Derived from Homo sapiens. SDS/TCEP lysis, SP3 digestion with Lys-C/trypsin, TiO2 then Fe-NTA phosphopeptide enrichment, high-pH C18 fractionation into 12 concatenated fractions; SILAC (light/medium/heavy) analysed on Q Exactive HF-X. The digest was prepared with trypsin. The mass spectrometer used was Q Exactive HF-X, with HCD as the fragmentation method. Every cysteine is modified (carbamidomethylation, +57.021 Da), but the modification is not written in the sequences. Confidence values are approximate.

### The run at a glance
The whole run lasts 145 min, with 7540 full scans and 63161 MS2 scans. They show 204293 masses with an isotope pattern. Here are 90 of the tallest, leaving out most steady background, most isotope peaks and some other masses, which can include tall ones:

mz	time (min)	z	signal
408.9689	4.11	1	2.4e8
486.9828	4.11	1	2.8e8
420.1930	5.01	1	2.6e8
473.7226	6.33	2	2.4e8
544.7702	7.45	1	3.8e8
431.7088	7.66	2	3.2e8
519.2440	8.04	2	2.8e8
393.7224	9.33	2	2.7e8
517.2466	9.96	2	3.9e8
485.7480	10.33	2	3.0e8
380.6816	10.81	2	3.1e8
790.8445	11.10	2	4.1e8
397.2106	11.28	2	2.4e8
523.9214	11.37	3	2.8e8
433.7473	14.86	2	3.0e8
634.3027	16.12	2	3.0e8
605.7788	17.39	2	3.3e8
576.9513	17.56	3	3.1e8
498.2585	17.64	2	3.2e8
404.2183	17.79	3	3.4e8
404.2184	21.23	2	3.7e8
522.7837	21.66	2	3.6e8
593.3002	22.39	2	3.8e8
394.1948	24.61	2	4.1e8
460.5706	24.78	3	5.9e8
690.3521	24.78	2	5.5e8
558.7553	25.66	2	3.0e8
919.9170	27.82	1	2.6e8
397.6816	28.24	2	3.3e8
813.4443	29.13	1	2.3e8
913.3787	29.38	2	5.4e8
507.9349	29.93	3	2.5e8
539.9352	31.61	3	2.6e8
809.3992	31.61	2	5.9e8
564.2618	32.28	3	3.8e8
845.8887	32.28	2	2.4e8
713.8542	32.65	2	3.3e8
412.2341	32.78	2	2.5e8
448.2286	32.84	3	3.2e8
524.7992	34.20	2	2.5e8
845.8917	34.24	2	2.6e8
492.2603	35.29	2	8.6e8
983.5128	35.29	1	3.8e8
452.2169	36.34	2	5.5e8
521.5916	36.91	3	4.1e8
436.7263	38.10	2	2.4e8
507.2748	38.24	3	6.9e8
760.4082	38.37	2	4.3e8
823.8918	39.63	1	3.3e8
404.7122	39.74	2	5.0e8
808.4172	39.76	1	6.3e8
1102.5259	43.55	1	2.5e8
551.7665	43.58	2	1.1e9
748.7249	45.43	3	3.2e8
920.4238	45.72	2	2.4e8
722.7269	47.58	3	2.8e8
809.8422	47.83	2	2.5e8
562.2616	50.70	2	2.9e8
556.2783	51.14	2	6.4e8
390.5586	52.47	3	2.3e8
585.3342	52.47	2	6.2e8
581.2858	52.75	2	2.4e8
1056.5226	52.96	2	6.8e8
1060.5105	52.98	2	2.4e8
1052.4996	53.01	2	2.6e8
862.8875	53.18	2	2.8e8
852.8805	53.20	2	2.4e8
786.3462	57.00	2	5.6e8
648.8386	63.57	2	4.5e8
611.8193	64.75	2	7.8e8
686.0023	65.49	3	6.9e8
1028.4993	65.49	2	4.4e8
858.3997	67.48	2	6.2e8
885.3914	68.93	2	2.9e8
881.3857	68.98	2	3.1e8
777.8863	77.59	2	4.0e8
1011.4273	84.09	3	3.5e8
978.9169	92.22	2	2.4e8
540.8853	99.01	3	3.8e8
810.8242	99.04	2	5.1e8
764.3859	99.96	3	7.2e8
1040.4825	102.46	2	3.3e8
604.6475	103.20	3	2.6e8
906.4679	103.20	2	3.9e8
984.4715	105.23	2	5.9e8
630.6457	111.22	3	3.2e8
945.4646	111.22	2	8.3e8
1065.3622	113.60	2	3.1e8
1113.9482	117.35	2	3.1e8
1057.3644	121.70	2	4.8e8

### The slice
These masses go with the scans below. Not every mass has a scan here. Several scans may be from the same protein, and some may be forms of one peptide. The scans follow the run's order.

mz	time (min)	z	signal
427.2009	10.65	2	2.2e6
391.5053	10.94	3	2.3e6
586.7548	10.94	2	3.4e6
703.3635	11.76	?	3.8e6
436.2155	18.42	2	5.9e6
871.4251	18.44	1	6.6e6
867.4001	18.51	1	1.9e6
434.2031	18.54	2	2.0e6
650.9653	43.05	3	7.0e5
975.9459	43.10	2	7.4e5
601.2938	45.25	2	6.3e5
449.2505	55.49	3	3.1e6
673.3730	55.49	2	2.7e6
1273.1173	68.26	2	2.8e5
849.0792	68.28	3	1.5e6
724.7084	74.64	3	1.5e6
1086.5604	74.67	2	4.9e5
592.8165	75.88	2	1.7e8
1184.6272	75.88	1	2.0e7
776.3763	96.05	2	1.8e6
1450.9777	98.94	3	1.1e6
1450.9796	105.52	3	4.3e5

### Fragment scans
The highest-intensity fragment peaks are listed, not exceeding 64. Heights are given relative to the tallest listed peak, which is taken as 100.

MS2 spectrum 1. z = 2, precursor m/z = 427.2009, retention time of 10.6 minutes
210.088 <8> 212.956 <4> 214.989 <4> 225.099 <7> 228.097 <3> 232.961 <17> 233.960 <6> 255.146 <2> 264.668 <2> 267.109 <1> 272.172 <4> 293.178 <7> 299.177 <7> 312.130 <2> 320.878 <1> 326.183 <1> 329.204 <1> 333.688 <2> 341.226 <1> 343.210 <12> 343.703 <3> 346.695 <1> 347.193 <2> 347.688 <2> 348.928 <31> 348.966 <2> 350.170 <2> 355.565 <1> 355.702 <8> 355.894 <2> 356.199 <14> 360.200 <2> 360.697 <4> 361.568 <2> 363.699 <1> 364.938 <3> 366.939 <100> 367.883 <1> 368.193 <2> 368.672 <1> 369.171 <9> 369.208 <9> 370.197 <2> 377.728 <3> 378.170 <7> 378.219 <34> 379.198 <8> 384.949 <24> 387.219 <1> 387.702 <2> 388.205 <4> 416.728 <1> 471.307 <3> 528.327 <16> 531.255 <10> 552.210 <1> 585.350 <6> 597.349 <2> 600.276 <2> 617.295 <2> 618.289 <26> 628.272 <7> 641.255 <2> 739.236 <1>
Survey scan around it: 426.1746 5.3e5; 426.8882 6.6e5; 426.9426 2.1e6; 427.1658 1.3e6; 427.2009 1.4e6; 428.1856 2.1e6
Ions assigned:
ion	m/z
b3-H3PO4	228.097
y2-NH3	255.146
y5^2	264.668
y2	272.172
y6^2	293.178
y3-NH3	326.183
y3	343.210
y7^2	343.703
p-H3PO4^2	378.219
y4	471.307
y5	528.327
y6	585.350
Peptide call: S(ph)TGGKAPR [95%]

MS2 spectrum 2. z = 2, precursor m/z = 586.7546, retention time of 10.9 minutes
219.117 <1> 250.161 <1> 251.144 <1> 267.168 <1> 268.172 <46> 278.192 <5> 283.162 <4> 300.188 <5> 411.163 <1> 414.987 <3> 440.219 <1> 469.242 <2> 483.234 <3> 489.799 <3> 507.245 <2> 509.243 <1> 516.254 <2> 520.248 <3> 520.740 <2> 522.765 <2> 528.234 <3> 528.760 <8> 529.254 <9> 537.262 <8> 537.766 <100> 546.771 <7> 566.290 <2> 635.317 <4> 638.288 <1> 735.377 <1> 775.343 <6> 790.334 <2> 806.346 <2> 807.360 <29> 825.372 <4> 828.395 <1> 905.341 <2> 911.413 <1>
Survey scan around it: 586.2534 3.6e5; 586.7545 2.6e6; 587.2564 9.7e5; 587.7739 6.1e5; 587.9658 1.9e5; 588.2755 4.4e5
Ions assigned:
ion	m/z
y2-H2O	250.161
y2-NH3	251.144
y2	268.172
b2-NH3	283.162
b2	300.188
y4	440.219
y5-H3PO4	509.243
p-H3PO4^2	537.766
b4	566.290
b5-H3PO4	635.317
y6-H3PO4	638.288
y7-H3PO4	775.343
b7-H3PO4	807.360
b7	905.341
Peptide call: HR(+6)HES(ph)GDSR(+6) [99%]

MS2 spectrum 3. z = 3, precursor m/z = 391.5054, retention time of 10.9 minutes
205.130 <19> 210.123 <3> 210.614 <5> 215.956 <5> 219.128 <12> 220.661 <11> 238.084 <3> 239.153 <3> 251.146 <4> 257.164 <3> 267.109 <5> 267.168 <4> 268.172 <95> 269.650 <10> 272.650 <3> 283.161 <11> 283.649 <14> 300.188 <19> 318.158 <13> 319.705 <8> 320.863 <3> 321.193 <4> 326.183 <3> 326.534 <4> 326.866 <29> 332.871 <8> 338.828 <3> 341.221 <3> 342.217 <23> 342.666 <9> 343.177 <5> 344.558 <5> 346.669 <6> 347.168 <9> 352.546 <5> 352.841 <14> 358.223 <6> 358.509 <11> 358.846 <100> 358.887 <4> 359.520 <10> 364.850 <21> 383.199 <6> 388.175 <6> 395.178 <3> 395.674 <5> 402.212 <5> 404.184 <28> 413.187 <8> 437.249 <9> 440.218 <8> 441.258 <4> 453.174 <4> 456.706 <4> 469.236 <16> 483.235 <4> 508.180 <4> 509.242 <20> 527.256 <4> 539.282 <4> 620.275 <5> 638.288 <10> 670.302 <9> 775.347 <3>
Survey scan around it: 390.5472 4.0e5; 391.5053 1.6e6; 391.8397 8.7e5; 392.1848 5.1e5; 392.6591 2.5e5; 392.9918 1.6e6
Same neutral mass as scan 2, at another charge and at about the same time. Shared peaks include that scan's b2, y2 and y4.
Ions assigned:
ion	m/z
b3-H2O^2	210.123
b3-NH3^2	210.614
b3^2	219.128
y2-NH3	251.146
int. HE	267.109
y2	268.172
b2-NH3	283.161
b4^2	283.649
b2	300.188
b5-H3PO4^2	318.158
b6-H3PO4^2	346.669
p-H3PO4^3	358.846
y3	383.199
y7-H3PO4^2	388.175
b7-H3PO4^2	404.184
b3	437.249
y4	440.218
b7^2	453.174
y8-H3PO4^2	469.236
y5-H3PO4	509.242
y6-H3PO4	638.288
y7-H3PO4	775.347
Peptide call: HR(+6)HES(ph)GDSR(+6) [99%]

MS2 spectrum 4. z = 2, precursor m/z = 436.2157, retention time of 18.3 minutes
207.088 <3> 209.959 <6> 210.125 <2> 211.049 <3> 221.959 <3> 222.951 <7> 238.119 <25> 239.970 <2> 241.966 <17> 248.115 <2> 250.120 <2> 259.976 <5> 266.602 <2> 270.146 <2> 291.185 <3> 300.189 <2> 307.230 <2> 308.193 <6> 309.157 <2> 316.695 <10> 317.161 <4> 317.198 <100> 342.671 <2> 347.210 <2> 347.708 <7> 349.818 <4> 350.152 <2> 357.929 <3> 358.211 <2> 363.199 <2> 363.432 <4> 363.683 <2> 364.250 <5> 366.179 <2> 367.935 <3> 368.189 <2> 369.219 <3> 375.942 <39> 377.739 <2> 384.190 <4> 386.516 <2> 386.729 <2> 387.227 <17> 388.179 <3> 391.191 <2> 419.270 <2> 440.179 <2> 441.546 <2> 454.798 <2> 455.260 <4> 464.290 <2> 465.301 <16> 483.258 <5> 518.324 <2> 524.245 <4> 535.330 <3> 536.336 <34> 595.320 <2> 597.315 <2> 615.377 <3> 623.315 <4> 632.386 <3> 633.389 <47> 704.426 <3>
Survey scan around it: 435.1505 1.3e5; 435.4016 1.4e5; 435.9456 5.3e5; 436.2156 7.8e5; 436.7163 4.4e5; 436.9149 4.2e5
Ions assigned:
ion	m/z
a2	211.049
b3-H3PO4	238.119
int. PAT	270.146
y3	307.230
y7-H2O^2	308.193
b4-H3PO4	309.157
y7^2	317.198
y4	364.250
int. PATGG	384.190
p-H3PO4^2	387.227
y5	465.301
int. PATGGV	483.258
y6-H2O	518.324
b7-H3PO4	524.245
y6	536.336
y7-H2O	615.377
b8-H3PO4	623.315
y7	633.389
y8	704.426
Peptide call: S(ph)APATGGVK(+4) [99%]

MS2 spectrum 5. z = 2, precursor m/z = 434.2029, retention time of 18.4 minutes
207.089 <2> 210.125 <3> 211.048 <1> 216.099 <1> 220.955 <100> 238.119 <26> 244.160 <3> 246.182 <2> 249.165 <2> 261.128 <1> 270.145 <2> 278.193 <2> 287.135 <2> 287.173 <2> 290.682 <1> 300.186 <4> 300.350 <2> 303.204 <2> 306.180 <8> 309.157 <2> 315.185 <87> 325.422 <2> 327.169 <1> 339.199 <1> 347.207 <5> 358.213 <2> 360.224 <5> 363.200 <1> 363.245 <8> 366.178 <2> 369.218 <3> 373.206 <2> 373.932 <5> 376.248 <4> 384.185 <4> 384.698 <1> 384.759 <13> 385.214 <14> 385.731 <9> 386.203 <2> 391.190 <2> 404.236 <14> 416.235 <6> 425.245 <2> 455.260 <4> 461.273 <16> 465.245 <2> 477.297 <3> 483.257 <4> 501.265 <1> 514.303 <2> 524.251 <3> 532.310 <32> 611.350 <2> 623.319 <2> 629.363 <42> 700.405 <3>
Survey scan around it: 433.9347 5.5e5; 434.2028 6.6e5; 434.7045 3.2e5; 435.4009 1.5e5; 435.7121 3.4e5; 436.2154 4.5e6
Compared with scan 4, this peptide measures about 4.03 Da lighter. Moved by the same mass: scan 4's y3 to 303.204, y4 to 360.224, y5 to 461.273, y6 to 532.310, y7 to 629.363.
Ions assigned:
ion	m/z
a2	211.048
int. TGG	216.099
b3-H3PO4	238.119
y2	246.182
int. PAT	270.145
int. ATGG	287.135
y3	303.204
y7-H2O^2	306.180
b4-H3PO4	309.157
y7^2	315.185
int. PATG	327.169
y4	360.224
p-H3PO4^2	385.214
y5	461.273
int. PATGGV	483.257
y6-H2O	514.303
b7-H3PO4	524.251
y6	532.310
y7-H2O	611.350
b8-H3PO4	623.319
y7	629.363
y8	700.405
Peptide call: S(ph)APATGGVK [99%]

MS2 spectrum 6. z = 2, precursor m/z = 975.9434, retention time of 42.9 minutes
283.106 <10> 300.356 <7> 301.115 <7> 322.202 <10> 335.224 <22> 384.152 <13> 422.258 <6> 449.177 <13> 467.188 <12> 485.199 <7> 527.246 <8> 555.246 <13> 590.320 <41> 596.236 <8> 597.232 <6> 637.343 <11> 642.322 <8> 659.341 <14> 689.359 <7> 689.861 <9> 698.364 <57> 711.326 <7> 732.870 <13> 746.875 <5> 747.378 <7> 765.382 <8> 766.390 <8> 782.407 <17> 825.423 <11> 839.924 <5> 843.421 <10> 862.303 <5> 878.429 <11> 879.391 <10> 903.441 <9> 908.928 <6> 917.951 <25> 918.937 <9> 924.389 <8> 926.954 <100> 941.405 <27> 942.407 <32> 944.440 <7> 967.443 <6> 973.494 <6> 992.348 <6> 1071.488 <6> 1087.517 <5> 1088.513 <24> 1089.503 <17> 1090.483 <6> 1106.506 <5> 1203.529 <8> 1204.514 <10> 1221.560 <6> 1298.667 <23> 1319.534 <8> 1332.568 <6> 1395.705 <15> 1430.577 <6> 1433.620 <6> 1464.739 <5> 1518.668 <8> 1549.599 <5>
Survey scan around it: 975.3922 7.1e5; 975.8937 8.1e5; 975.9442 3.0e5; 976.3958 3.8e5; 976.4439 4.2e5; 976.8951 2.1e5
Ions assigned:
ion	m/z
y3	335.224
y4	422.258
b6-H3PO4	555.246
y7	637.343
y14-H2O^2	689.359
y14-NH3^2	689.861
y14^2	698.364
y15-H3PO4^2	732.870
b8-H3PO4	765.382
y8	766.390
y16-H3PO4^2	782.407
y17-H3PO4^2	839.924
y9	903.441
p-H3PO4^2	926.954
p-NH3^2	967.443
y11-NH3	1071.488
b11-H3PO4	1087.517
y11	1088.513
y13	1298.667
y14	1395.705
y15-H3PO4	1464.739
b16-H3PO4	1518.668
Peptide call: SSDVS(ph)PPLGQHETGGSPSK(+4) [99%]

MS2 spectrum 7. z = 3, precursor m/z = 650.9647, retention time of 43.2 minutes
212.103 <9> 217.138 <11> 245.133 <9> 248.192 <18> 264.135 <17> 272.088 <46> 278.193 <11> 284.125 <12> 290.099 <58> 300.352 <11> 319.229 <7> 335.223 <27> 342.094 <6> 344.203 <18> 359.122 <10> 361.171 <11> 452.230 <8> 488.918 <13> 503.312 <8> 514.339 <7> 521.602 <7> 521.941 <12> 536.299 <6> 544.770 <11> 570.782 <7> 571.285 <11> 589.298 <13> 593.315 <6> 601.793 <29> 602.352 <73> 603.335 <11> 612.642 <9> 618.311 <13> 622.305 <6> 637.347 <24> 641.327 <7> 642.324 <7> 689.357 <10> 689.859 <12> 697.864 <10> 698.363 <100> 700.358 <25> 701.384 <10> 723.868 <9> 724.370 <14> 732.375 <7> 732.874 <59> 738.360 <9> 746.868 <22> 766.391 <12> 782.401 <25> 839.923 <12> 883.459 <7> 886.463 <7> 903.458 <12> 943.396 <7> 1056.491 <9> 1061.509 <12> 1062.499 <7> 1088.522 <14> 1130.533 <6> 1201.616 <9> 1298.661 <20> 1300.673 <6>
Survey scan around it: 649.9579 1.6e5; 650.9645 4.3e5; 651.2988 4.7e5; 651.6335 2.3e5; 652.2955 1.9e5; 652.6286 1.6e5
Same neutral mass as scan 6, at another charge and at about the same time. Recurring here: scan 6's y3, y7, y8, y9, y11, y13 and y14^2.
Ions assigned:
ion	m/z
b3-H2O	272.088
b3	290.099
y3	335.223
y9^2	452.230
y6	536.299
y11^2	544.770
p-H3PO4^3	618.311
y7	637.347
y13-NH3^2	641.327
y14-H2O^2	689.357
y14-H2O^2 13C	689.859
y14^2	698.363
y15-H3PO4^2	732.874
y8	766.391
y17-H3PO4^2	839.923
y9	903.458
y11	1088.522
y12	1201.616
y13	1298.661
Peptide call: SSDVS(ph)PPLGQHETGGSPSK(+4) [99%]

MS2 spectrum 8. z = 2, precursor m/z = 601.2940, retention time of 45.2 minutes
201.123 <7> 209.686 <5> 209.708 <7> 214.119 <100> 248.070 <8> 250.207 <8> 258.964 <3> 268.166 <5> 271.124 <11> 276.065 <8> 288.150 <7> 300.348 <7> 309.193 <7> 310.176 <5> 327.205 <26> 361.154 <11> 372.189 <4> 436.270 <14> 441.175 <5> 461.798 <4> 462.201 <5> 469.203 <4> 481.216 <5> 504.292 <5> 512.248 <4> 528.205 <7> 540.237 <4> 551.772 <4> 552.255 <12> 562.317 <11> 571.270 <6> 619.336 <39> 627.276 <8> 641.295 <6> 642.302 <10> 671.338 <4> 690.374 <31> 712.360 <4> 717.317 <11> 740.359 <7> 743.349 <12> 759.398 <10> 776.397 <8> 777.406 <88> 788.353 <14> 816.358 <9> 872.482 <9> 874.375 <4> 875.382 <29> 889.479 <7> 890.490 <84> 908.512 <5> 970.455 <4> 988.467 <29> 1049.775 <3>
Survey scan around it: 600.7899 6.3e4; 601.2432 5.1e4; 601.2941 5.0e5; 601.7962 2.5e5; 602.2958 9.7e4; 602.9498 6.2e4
Ions assigned:
ion	m/z
int. LS	201.123
b2	214.119
y2	250.207
b3-H2O	309.193
b3-NH3	310.176
b3	327.205
y4	436.270
y6-H3PO4	562.317
y7-H3PO4	619.336
y8-H3PO4	690.374
y7	717.317
y9-H3PO4	777.406
y8	788.353
y9	875.382
y10-H3PO4	890.490
y10-H2O	970.455
y10	988.467
Peptide call: NVLSAGGS(ph)GEVK(+4) [99%]

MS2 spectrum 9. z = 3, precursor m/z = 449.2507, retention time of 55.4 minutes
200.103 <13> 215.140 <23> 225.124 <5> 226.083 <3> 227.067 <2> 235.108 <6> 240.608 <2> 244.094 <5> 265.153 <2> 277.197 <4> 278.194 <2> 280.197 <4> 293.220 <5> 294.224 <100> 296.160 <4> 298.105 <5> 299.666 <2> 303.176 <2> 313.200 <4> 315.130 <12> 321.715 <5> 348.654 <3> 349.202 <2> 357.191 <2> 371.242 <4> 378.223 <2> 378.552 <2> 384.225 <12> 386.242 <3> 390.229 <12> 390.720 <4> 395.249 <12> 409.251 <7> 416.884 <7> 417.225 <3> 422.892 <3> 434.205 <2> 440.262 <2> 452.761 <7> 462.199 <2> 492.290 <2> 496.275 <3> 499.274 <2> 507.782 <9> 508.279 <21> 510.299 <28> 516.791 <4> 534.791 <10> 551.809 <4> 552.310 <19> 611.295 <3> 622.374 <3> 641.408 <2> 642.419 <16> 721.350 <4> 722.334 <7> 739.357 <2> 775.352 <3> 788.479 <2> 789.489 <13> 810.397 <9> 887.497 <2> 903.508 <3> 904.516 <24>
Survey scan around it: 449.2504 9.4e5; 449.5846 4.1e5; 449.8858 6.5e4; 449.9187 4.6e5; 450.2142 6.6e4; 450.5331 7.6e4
Ions assigned:
ion	m/z
int. AQ	200.103
a2	215.140
b2-H2O	225.124
int. QD	244.094
y2-NH3	277.197
int. FK(+4)	280.197
y2	294.224
b3-H2O	296.160
y5-NH3^2	313.200
int. AQD	315.130
y5^2	321.715
int. K(+4)TD	349.202
y6-H2O^2	386.242
y6^2	395.249
y3	409.251
y7^2	452.761
int. AQDF	462.199
y4-H2O	492.290
int. DFK(+4)T	496.275
y8-H2O^2	507.782
y8-NH3^2	508.279
y4	510.299
y8^2	516.791
y9^2	552.310
y5	642.419
y6	789.489
y7-NH3	887.497
y7	904.516
Peptide call: EIAQDFK(+4)TDLR(+6) [99%]

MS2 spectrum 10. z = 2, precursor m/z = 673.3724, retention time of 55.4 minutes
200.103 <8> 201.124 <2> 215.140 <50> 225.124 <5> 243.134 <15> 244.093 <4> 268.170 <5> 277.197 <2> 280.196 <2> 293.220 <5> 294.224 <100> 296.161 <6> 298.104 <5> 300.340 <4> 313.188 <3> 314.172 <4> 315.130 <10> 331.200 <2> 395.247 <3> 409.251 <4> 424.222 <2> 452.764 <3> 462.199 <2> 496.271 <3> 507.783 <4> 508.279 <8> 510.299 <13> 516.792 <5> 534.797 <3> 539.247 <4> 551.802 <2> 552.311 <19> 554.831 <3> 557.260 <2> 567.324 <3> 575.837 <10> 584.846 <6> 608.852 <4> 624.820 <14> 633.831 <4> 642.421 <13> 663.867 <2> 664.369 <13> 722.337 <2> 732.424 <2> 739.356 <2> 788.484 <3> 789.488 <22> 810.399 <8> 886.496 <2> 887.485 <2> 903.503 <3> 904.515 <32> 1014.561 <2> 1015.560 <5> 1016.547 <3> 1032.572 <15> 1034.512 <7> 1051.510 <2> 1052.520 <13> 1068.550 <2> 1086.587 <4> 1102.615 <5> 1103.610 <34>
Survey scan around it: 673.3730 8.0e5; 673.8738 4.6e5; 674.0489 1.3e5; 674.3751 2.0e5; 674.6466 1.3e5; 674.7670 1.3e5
The same neutral mass as scan 9, at another charge and at about the same time. Recurring here: scan 9's y4, y5, y6, y6^2, y7, y7^2, y8^2 and y9^2.
Ions assigned:
ion	m/z
int. AQ	200.103
a2	215.140
b2-H2O	225.124
b2	243.134
int. QD	244.093
y2-NH3	277.197
int. FK(+4)	280.196
y2	294.224
b3-H2O	296.161
int. IAQ	313.188
b3	314.172
int. AQD	315.130
y6^2	395.247
y3	409.251
b4-H2O	424.222
y7^2	452.764
int. AQDF	462.199
int. DFK(+4)T	496.271
y8-H2O^2	507.783
y8-NH3^2	508.279
y4	510.299
y8^2	516.792
b5-H2O	539.247
y9^2	552.311
b5	557.260
y10^2	608.852
y5	642.421
p-H2O^2	664.369
y6	789.488
y7-NH3	887.485
y7	904.515
y8-H2O	1014.561
y8	1032.572
b9-H2O	1034.512
b9	1052.520
y9-NH3	1086.587
y9	1103.610
Peptide call: EIAQDFK(+4)TDLR(+6) [99%]

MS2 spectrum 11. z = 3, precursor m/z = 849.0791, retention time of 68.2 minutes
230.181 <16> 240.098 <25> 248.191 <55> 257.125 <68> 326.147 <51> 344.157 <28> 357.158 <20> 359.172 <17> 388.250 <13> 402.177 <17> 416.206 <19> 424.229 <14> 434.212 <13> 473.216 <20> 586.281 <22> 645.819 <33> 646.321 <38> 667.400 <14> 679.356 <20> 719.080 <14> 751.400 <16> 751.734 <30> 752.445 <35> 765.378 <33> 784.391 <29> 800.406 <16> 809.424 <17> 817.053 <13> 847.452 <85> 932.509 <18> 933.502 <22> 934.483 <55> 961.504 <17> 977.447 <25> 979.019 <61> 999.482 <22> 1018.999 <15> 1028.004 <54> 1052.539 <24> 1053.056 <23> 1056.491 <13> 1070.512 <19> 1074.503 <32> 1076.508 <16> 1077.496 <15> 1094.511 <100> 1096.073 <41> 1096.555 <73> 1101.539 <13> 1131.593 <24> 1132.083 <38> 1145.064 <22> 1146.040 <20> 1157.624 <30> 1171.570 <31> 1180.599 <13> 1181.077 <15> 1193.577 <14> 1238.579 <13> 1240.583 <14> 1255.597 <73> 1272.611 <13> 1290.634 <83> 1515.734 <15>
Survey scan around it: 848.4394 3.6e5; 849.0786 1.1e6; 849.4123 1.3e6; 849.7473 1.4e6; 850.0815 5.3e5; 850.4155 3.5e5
Ions assigned:
ion	m/z
y2-H2O	230.181
b3-NH3	240.098
y2	248.191
b3	257.125
b4-H2O	326.147
b4	344.157
int. PVC	357.158
y4-H2O	388.250
y9^2	424.229
b5-H2O	473.216
y13^2	645.819
y13^2 13C	646.321
y7	679.356
int. PLR(+6)S(ph)PQ	765.378
y9	847.452
b9-H3PO4	932.509
y10	934.483
y19-H3PO4^2	979.019
y19-H2O^2	1018.999
y19^2	1028.004
y11-H2O	1076.508
y11	1094.511
y21-H3PO4^2	1096.073
y20^2	1101.539
y22-H3PO4^2	1131.593
y21^2	1145.064
b11-H3PO4	1157.624
y22-H2O^2	1171.570
y12	1193.577
b11-NH3	1238.579
b11	1255.597
y13-H2O	1272.611
y13	1290.634
y15	1515.734
Peptide call: NAASFPLR(+6)S(ph)PQPVCSPAGSEGTPK(+4) [99%]

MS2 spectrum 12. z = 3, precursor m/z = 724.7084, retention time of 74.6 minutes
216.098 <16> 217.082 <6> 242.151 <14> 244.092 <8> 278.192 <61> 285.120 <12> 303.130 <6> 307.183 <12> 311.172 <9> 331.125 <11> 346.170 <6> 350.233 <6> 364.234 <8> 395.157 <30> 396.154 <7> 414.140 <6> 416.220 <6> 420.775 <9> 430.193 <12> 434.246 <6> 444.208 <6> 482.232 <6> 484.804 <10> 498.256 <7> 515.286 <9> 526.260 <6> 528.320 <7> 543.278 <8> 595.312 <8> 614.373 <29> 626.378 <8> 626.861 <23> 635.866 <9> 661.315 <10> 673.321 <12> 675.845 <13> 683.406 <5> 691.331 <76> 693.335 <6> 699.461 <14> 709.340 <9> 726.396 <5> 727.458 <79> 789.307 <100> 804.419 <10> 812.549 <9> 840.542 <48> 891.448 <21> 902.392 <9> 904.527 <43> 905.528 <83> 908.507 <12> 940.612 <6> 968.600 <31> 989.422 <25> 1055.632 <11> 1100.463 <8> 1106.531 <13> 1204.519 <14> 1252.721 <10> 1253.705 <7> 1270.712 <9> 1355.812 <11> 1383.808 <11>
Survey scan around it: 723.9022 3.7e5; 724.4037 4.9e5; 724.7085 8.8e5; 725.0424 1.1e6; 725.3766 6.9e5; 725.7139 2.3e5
Ions assigned:
ion	m/z
int. QS	216.098
int. LQ	242.151
y2	278.192
int. SQS-H2O	285.120
int. SQS	303.130
b3	307.183
y6-H3PO4^2	346.170
b7^2	364.234
y6^2	395.157
b8^2	420.775
y4-H3PO4	434.246
b9^2	484.804
b10^2	528.320
b6	614.373
b12-H2O^2	626.861
b12^2	635.866
b13-H2O^2	683.406
y6-H3PO4	691.331
a7	699.461
b7	727.458
y6	789.307
y7-H3PO4	804.419
a8	812.549
b8	840.542
y8-H3PO4	891.448
y7	902.392
a9	940.612
b9	968.600
y8	989.422
b10	1055.632
y9-NH3	1100.463
y10-H3PO4	1106.531
y10	1204.519
b12-H2O	1252.721
b12-NH3	1253.705
b12	1270.712
a13	1355.812
b13	1383.808
Peptide call: GSR(+6)PPLILQSQSLPCSS(ph)PR(+6) [90%]; else GSR(+6)PPLILQSQSLPCS(ph)SPR(+6) [10%]
These differ only in where the modification sits.

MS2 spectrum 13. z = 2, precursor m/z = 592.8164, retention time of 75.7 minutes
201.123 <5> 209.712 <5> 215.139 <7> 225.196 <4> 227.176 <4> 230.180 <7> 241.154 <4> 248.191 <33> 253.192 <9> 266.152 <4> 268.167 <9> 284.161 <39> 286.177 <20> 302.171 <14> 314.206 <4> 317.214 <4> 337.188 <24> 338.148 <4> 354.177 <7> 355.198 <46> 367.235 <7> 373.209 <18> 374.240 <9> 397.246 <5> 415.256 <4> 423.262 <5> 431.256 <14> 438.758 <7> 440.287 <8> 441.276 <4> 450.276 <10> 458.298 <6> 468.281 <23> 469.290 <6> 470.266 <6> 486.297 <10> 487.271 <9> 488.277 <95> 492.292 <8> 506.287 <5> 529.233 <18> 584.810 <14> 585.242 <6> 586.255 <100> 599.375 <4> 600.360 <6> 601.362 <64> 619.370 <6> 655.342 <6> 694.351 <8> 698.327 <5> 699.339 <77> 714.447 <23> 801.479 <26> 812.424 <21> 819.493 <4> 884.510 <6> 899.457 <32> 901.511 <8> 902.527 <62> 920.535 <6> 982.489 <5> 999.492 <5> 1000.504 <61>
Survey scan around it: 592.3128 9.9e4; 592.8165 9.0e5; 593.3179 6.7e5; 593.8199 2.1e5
Ions assigned:
ion	m/z
int. SL	201.123
int. IT	215.139
int. LL	227.176
y2-H2O	230.180
y2	248.191
b3-H2O	268.167
int. ITS-H2O	284.161
b3	286.177
int. ITS	302.171
int. SLL	314.206
y3-H3PO4	317.214
b4-H2O	355.198
b4	373.209
int. ITSL	415.256
y5-H3PO4	431.256
a5	458.298
b5-H2O	468.281
b5	486.297
y6-H3PO4	488.277
y5	529.233
y6	586.255
b6	599.375
y7-H3PO4	601.362
y7	699.339
y8-H3PO4	714.447
y9-H3PO4	801.479
y8	812.424
y9	899.457
y10-H3PO4	902.527
y10-H2O	982.489
y10	1000.504
Peptide call: AITSLLGGGS(ph)PK(+4) [99%]

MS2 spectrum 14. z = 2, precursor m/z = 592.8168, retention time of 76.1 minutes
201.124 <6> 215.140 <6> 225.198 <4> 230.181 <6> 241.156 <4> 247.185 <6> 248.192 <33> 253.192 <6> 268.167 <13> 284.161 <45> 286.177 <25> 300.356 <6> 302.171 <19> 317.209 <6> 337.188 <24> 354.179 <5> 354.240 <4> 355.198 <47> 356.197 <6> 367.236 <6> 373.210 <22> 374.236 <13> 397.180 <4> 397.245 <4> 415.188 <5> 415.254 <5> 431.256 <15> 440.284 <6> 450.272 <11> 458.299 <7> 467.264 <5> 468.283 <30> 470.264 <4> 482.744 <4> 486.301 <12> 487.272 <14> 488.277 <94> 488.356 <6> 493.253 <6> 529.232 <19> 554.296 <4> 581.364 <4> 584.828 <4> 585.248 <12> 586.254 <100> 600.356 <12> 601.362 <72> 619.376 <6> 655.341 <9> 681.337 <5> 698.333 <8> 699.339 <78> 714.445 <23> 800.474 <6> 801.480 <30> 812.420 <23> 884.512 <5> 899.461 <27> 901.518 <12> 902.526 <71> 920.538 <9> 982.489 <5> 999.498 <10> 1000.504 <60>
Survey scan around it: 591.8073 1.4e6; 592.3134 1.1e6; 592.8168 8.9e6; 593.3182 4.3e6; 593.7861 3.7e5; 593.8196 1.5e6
The same precursor as scan 13 and at about the same time. Shared peaks include scan 13's b4, y2, y5, y6, y7, y8, y9 and y10.
Ions assigned:
ion	m/z
int. SL	201.124
int. IT	215.140
y2-H2O	230.181
y2	248.192
b3-H2O	268.167
int. ITS-H2O	284.161
b3	286.177
int. ITS	302.171
y3-H3PO4	317.209
b4-H2O	355.198
b4	373.210
y4-H3PO4	374.236
y3-H2O	397.180
y3	415.188
int. ITSL	415.254
y5-H3PO4	431.256
b5-H2O	468.283
y6-H3PO4	488.277
y5	529.232
b6-H2O	581.364
y6	586.254
y7-H3PO4	601.362
y7	699.339
y8-H3PO4	714.445
y9-H3PO4	801.480
y8	812.420
y9	899.461
y10-H3PO4	902.526
y10-H2O	982.489
y10	1000.504
Peptide call: AITSLLGGGS(ph)PK(+4) [99%]

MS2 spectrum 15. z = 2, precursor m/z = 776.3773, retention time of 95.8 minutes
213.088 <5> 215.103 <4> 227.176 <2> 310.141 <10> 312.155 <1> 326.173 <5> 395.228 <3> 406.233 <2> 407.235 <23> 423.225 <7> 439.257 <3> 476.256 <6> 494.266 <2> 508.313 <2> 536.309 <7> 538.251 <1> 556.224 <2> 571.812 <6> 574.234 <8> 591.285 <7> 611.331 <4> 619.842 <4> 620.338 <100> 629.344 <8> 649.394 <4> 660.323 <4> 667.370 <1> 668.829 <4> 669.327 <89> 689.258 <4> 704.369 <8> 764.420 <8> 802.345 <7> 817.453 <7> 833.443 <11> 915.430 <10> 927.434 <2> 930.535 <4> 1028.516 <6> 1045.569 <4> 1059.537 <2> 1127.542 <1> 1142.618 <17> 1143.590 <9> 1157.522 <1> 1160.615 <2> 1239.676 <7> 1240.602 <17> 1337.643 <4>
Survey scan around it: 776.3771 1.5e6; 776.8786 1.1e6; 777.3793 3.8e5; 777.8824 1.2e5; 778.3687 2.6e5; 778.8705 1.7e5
Ions assigned:
ion	m/z
int. PD	213.088
b2	215.103
int. IL	227.176
int. PPD	310.141
b3	312.155
int. PDI	326.173
y3	407.235
int. PPDI	423.225
int. PDIL	439.257
y4-H3PO4	476.256
int. PPDIL	536.309
y4-H2O	556.224
y10-H3PO4^2	571.812
y4	574.234
y5-H3PO4	591.285
y11-H3PO4^2	620.338
int. PPDILL	649.394
y11-H2O^2	660.323
int. PDILLD	667.370
y11^2	669.327
y5	689.258
y6-H3PO4	704.369
y6	802.345
y7-H3PO4	817.453
y7	915.430
y8-H3PO4	930.535
y8	1028.516
y9-H3PO4	1045.569
y10-H3PO4	1142.618
y11-H3PO4	1239.676
y10	1240.602
y11	1337.643
Peptide call: DVPPDILLDS(ph)PER(+6) [99%]

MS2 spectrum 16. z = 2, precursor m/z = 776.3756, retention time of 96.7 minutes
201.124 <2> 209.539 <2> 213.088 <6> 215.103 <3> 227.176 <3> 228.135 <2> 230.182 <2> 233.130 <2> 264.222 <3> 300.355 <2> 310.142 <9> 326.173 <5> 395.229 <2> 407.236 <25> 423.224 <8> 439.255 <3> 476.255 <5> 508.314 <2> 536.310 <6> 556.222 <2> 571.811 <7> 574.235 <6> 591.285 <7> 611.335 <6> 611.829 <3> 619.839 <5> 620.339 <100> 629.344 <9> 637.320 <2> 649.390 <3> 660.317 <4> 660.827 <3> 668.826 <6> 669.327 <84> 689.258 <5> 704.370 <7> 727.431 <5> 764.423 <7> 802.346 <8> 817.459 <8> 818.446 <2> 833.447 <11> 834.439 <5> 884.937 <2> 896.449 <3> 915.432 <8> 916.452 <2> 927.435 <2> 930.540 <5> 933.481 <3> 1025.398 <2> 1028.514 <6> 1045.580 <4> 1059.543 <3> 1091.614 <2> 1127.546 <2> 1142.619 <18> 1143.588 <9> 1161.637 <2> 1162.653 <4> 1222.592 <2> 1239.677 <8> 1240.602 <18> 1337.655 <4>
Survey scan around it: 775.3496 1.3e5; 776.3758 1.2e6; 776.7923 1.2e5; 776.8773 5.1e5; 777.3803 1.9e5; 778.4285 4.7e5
Same precursor as scan 15. The peaks in common include scan 15's y4, y5, y6, y7, y8, y10, y11 and y11^2.
Ions assigned:
ion	m/z
int. PD	213.088
b2	215.103
int. IL	227.176
int. PPD	310.142
int. PDI	326.173
y3	407.236
int. PPDI	423.224
int. PDIL	439.255
y4-H3PO4	476.255
int. PPDIL	536.310
y4-H2O	556.222
y10-H3PO4^2	571.811
y4	574.235
y5-H3PO4	591.285
y11-H3PO4^2	620.339
b6	637.320
int. PPDILL	649.390
y11-H2O^2	660.317
y11^2	669.327
y5	689.258
y6-H3PO4	704.370
y6	802.346
y7-H3PO4	817.459
y7	915.432
y8-H3PO4	930.540
y8	1028.514
y10-H3PO4	1142.619
y10-H2O	1222.592
y11-H3PO4	1239.677
y10	1240.602
y11	1337.655
Peptide call: DVPPDILLDS(ph)PER(+6) [99%]

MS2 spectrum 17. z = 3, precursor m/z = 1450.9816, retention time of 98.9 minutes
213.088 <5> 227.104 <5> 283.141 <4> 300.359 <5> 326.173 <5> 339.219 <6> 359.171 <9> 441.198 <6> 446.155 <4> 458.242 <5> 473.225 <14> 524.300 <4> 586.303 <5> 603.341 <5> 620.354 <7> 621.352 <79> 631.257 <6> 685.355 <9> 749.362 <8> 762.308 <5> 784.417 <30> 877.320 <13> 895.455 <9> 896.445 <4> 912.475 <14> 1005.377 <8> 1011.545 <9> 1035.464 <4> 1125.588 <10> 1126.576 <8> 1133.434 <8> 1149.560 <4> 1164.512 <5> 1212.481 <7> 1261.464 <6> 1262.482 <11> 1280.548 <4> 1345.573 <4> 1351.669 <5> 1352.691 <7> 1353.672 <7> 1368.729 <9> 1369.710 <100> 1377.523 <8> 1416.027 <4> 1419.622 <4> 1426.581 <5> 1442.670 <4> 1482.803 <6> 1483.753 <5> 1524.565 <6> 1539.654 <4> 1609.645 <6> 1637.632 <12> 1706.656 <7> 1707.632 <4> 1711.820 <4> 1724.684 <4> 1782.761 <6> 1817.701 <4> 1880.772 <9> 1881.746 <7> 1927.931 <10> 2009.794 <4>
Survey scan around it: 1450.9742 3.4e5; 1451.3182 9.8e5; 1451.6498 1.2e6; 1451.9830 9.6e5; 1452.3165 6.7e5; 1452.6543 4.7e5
Ions assigned:
ion	m/z
int. PGQ	283.141
int. DIP	326.173
y3	339.219
int. PFN	359.171
int. SEND	446.155
int. PFNV	458.242
y5	524.300
int. PFNVQ	586.303
y6-H2O	603.341
y6	621.352
b5	631.257
y12^2	685.355
int. PFNVQY	749.362
b6	762.308
y7	784.417
b7	877.320
y8-NH3	895.455
y8	912.475
b8	1005.377
y9	1011.545
b9-H3PO4	1035.464
y10	1125.588
b9	1133.434
b10-H3PO4	1164.512
b21^2	1212.481
b10	1262.482
y12-NH3	1352.691
y12	1369.710
b11	1377.523
b12-H3PO4	1426.581
y13	1482.803
b12	1524.565
b13-H3PO4	1539.654
a13	1609.645
b13	1637.632
b14-H2O	1706.656
b14-NH3	1707.632
b14	1724.684
b16-H3PO4	1782.761
b16	1880.772
y17	1927.931
b17	2009.794
Peptide call: VR(+6)S(ph)SDMDQQEDM(ox)ISGVENSNVSENDIPFNVQYPGQTSK(+4) [55%]; else VR(+6)SS(ph)DMDQQEDM(ox)ISGVENSNVSENDIPFNVQYPGQTSK(+4) [40%]
These differ only in where the modification sits.

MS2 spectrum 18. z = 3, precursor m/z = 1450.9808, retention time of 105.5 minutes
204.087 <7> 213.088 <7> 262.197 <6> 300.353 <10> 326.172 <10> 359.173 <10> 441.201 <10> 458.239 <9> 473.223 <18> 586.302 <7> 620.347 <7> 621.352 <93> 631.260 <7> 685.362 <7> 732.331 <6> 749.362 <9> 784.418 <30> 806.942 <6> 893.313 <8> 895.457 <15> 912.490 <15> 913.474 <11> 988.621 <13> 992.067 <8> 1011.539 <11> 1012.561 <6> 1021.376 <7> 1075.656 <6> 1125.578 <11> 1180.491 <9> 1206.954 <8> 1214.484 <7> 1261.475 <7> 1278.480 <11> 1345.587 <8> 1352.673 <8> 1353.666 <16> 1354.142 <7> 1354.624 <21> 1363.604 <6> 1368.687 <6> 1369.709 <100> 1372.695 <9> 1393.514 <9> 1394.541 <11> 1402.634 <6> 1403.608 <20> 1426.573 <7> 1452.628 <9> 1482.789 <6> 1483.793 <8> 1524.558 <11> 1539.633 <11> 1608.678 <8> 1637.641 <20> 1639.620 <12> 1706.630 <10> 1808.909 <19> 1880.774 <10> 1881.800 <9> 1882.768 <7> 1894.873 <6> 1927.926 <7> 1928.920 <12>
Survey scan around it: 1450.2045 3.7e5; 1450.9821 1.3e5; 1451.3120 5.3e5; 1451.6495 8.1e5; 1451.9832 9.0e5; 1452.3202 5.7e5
Ions assigned:
ion	m/z
b2	262.197
int. DIP	326.172
int. PFN	359.173
int. PFNV	458.239
int. PFNVQ	586.302
y6	621.352
b5	631.260
y12^2	685.362
int. PFNVQY	749.362
y7	784.418
b7	893.313
y8-NH3	895.457
y8	912.490
y9	1011.539
b8	1021.376
y10	1125.578
b10-H3PO4	1180.491
b10-CH4SO	1214.484
b10-NH3	1261.475
b10	1278.480
y12-NH3	1352.673
y12	1369.709
b11	1393.514
b12-H3PO4	1426.573
y13	1482.789
y13 13C	1483.793
b12	1524.558
b13-H3PO4	1539.633
b13	1637.641
b14-H2O	1706.630
b16	1880.774
y17	1927.926
y17 13C	1928.920
Peptide call: VR(+6)S(ph)SDM(ox)DQQEDMISGVENSNVSENDIPFNVQYPGQTSK(+4) [55%]; else VR(+6)SS(ph)DM(ox)DQQEDMISGVENSNVSENDIPFNVQYPGQTSK(+4) [35%]
These differ only in where the modification sits.

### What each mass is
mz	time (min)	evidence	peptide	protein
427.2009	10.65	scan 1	S(ph)TGGKAPR	H3C1 (or a close relative)
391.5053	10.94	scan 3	HR(+6)HES(ph)GDSR(+6)	NIPBL
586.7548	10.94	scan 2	HR(+6)HES(ph)GDSR(+6)	NIPBL
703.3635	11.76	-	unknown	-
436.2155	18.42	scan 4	S(ph)APATGGVK(+4)	H3C1 (or a close relative)
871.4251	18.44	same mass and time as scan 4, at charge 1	S(ph)APATGGVK(+4)	H3C1 (or a close relative)
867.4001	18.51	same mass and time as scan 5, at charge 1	S(ph)APATGGVK	H3C1 (or a close relative)
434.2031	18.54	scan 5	S(ph)APATGGVK	H3C1 (or a close relative)
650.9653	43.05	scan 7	SSDVS(ph)PPLGQHETGGSPSK(+4)	NEK1
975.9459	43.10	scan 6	SSDVS(ph)PPLGQHETGGSPSK(+4)	NEK1
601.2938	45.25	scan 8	NVLSAGGS(ph)GEVK(+4)	NEK1
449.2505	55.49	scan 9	EIAQDFK(+4)TDLR(+6)	H3C1 (or a close relative)
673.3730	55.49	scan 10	EIAQDFK(+4)TDLR(+6)	H3C1 (or a close relative)
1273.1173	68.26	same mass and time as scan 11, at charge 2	NAASFPLR(+6)S(ph)PQPVCSPAGSEGTPK(+4)	NIPBL
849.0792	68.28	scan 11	NAASFPLR(+6)S(ph)PQPVCSPAGSEGTPK(+4)	NIPBL
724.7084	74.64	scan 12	GSR(+6)PPLILQSQSLPCSS(ph)PR(+6) (site uncertain)	NIPBL
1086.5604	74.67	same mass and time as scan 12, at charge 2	GSR(+6)PPLILQSQSLPCSS(ph)PR(+6) (site uncertain)	NIPBL
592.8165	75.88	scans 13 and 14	AITSLLGGGS(ph)PK(+4)	NIPBL
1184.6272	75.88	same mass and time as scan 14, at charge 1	AITSLLGGGS(ph)PK(+4)	NIPBL
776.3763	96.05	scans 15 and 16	DVPPDILLDS(ph)PER(+6)	NIPBL
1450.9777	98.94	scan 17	VR(+6)S(ph)SDMDQQEDM(ox)ISGVENSNVSENDIPFNVQYPGQTSK(+4) (site uncertain)	NIPBL
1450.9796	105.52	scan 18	VR(+6)S(ph)SDM(ox)DQQEDMISGVENSNVSENDIPFNVQYPGQTSK(+4) (site uncertain)	NIPBL

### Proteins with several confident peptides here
- Scans 1, 4, 5, 9 and 10: 3 peptides of Histone H3.1 (H3C1, P68431). These scans cover residues 11-18, 29-37 and 74-84 of its 136 residues. Each could also come from a close relative.
- Scans 2, 3, 11, 12, 13, 14, 15, 16, 17 and 18: 6 peptides of Nipped-B-like protein (NIPBL, Q6KC79). These scans cover residues 266-321, 365-402, 870-878 and 2649-2660 of its 2804 residues.
- Scans 6, 7 and 8: 2 peptides of Serine/threonine-protein kinase Nek1 (NEK1, Q96PY6). These scans cover residues 411-422 and 649-667 of its 1258 residues.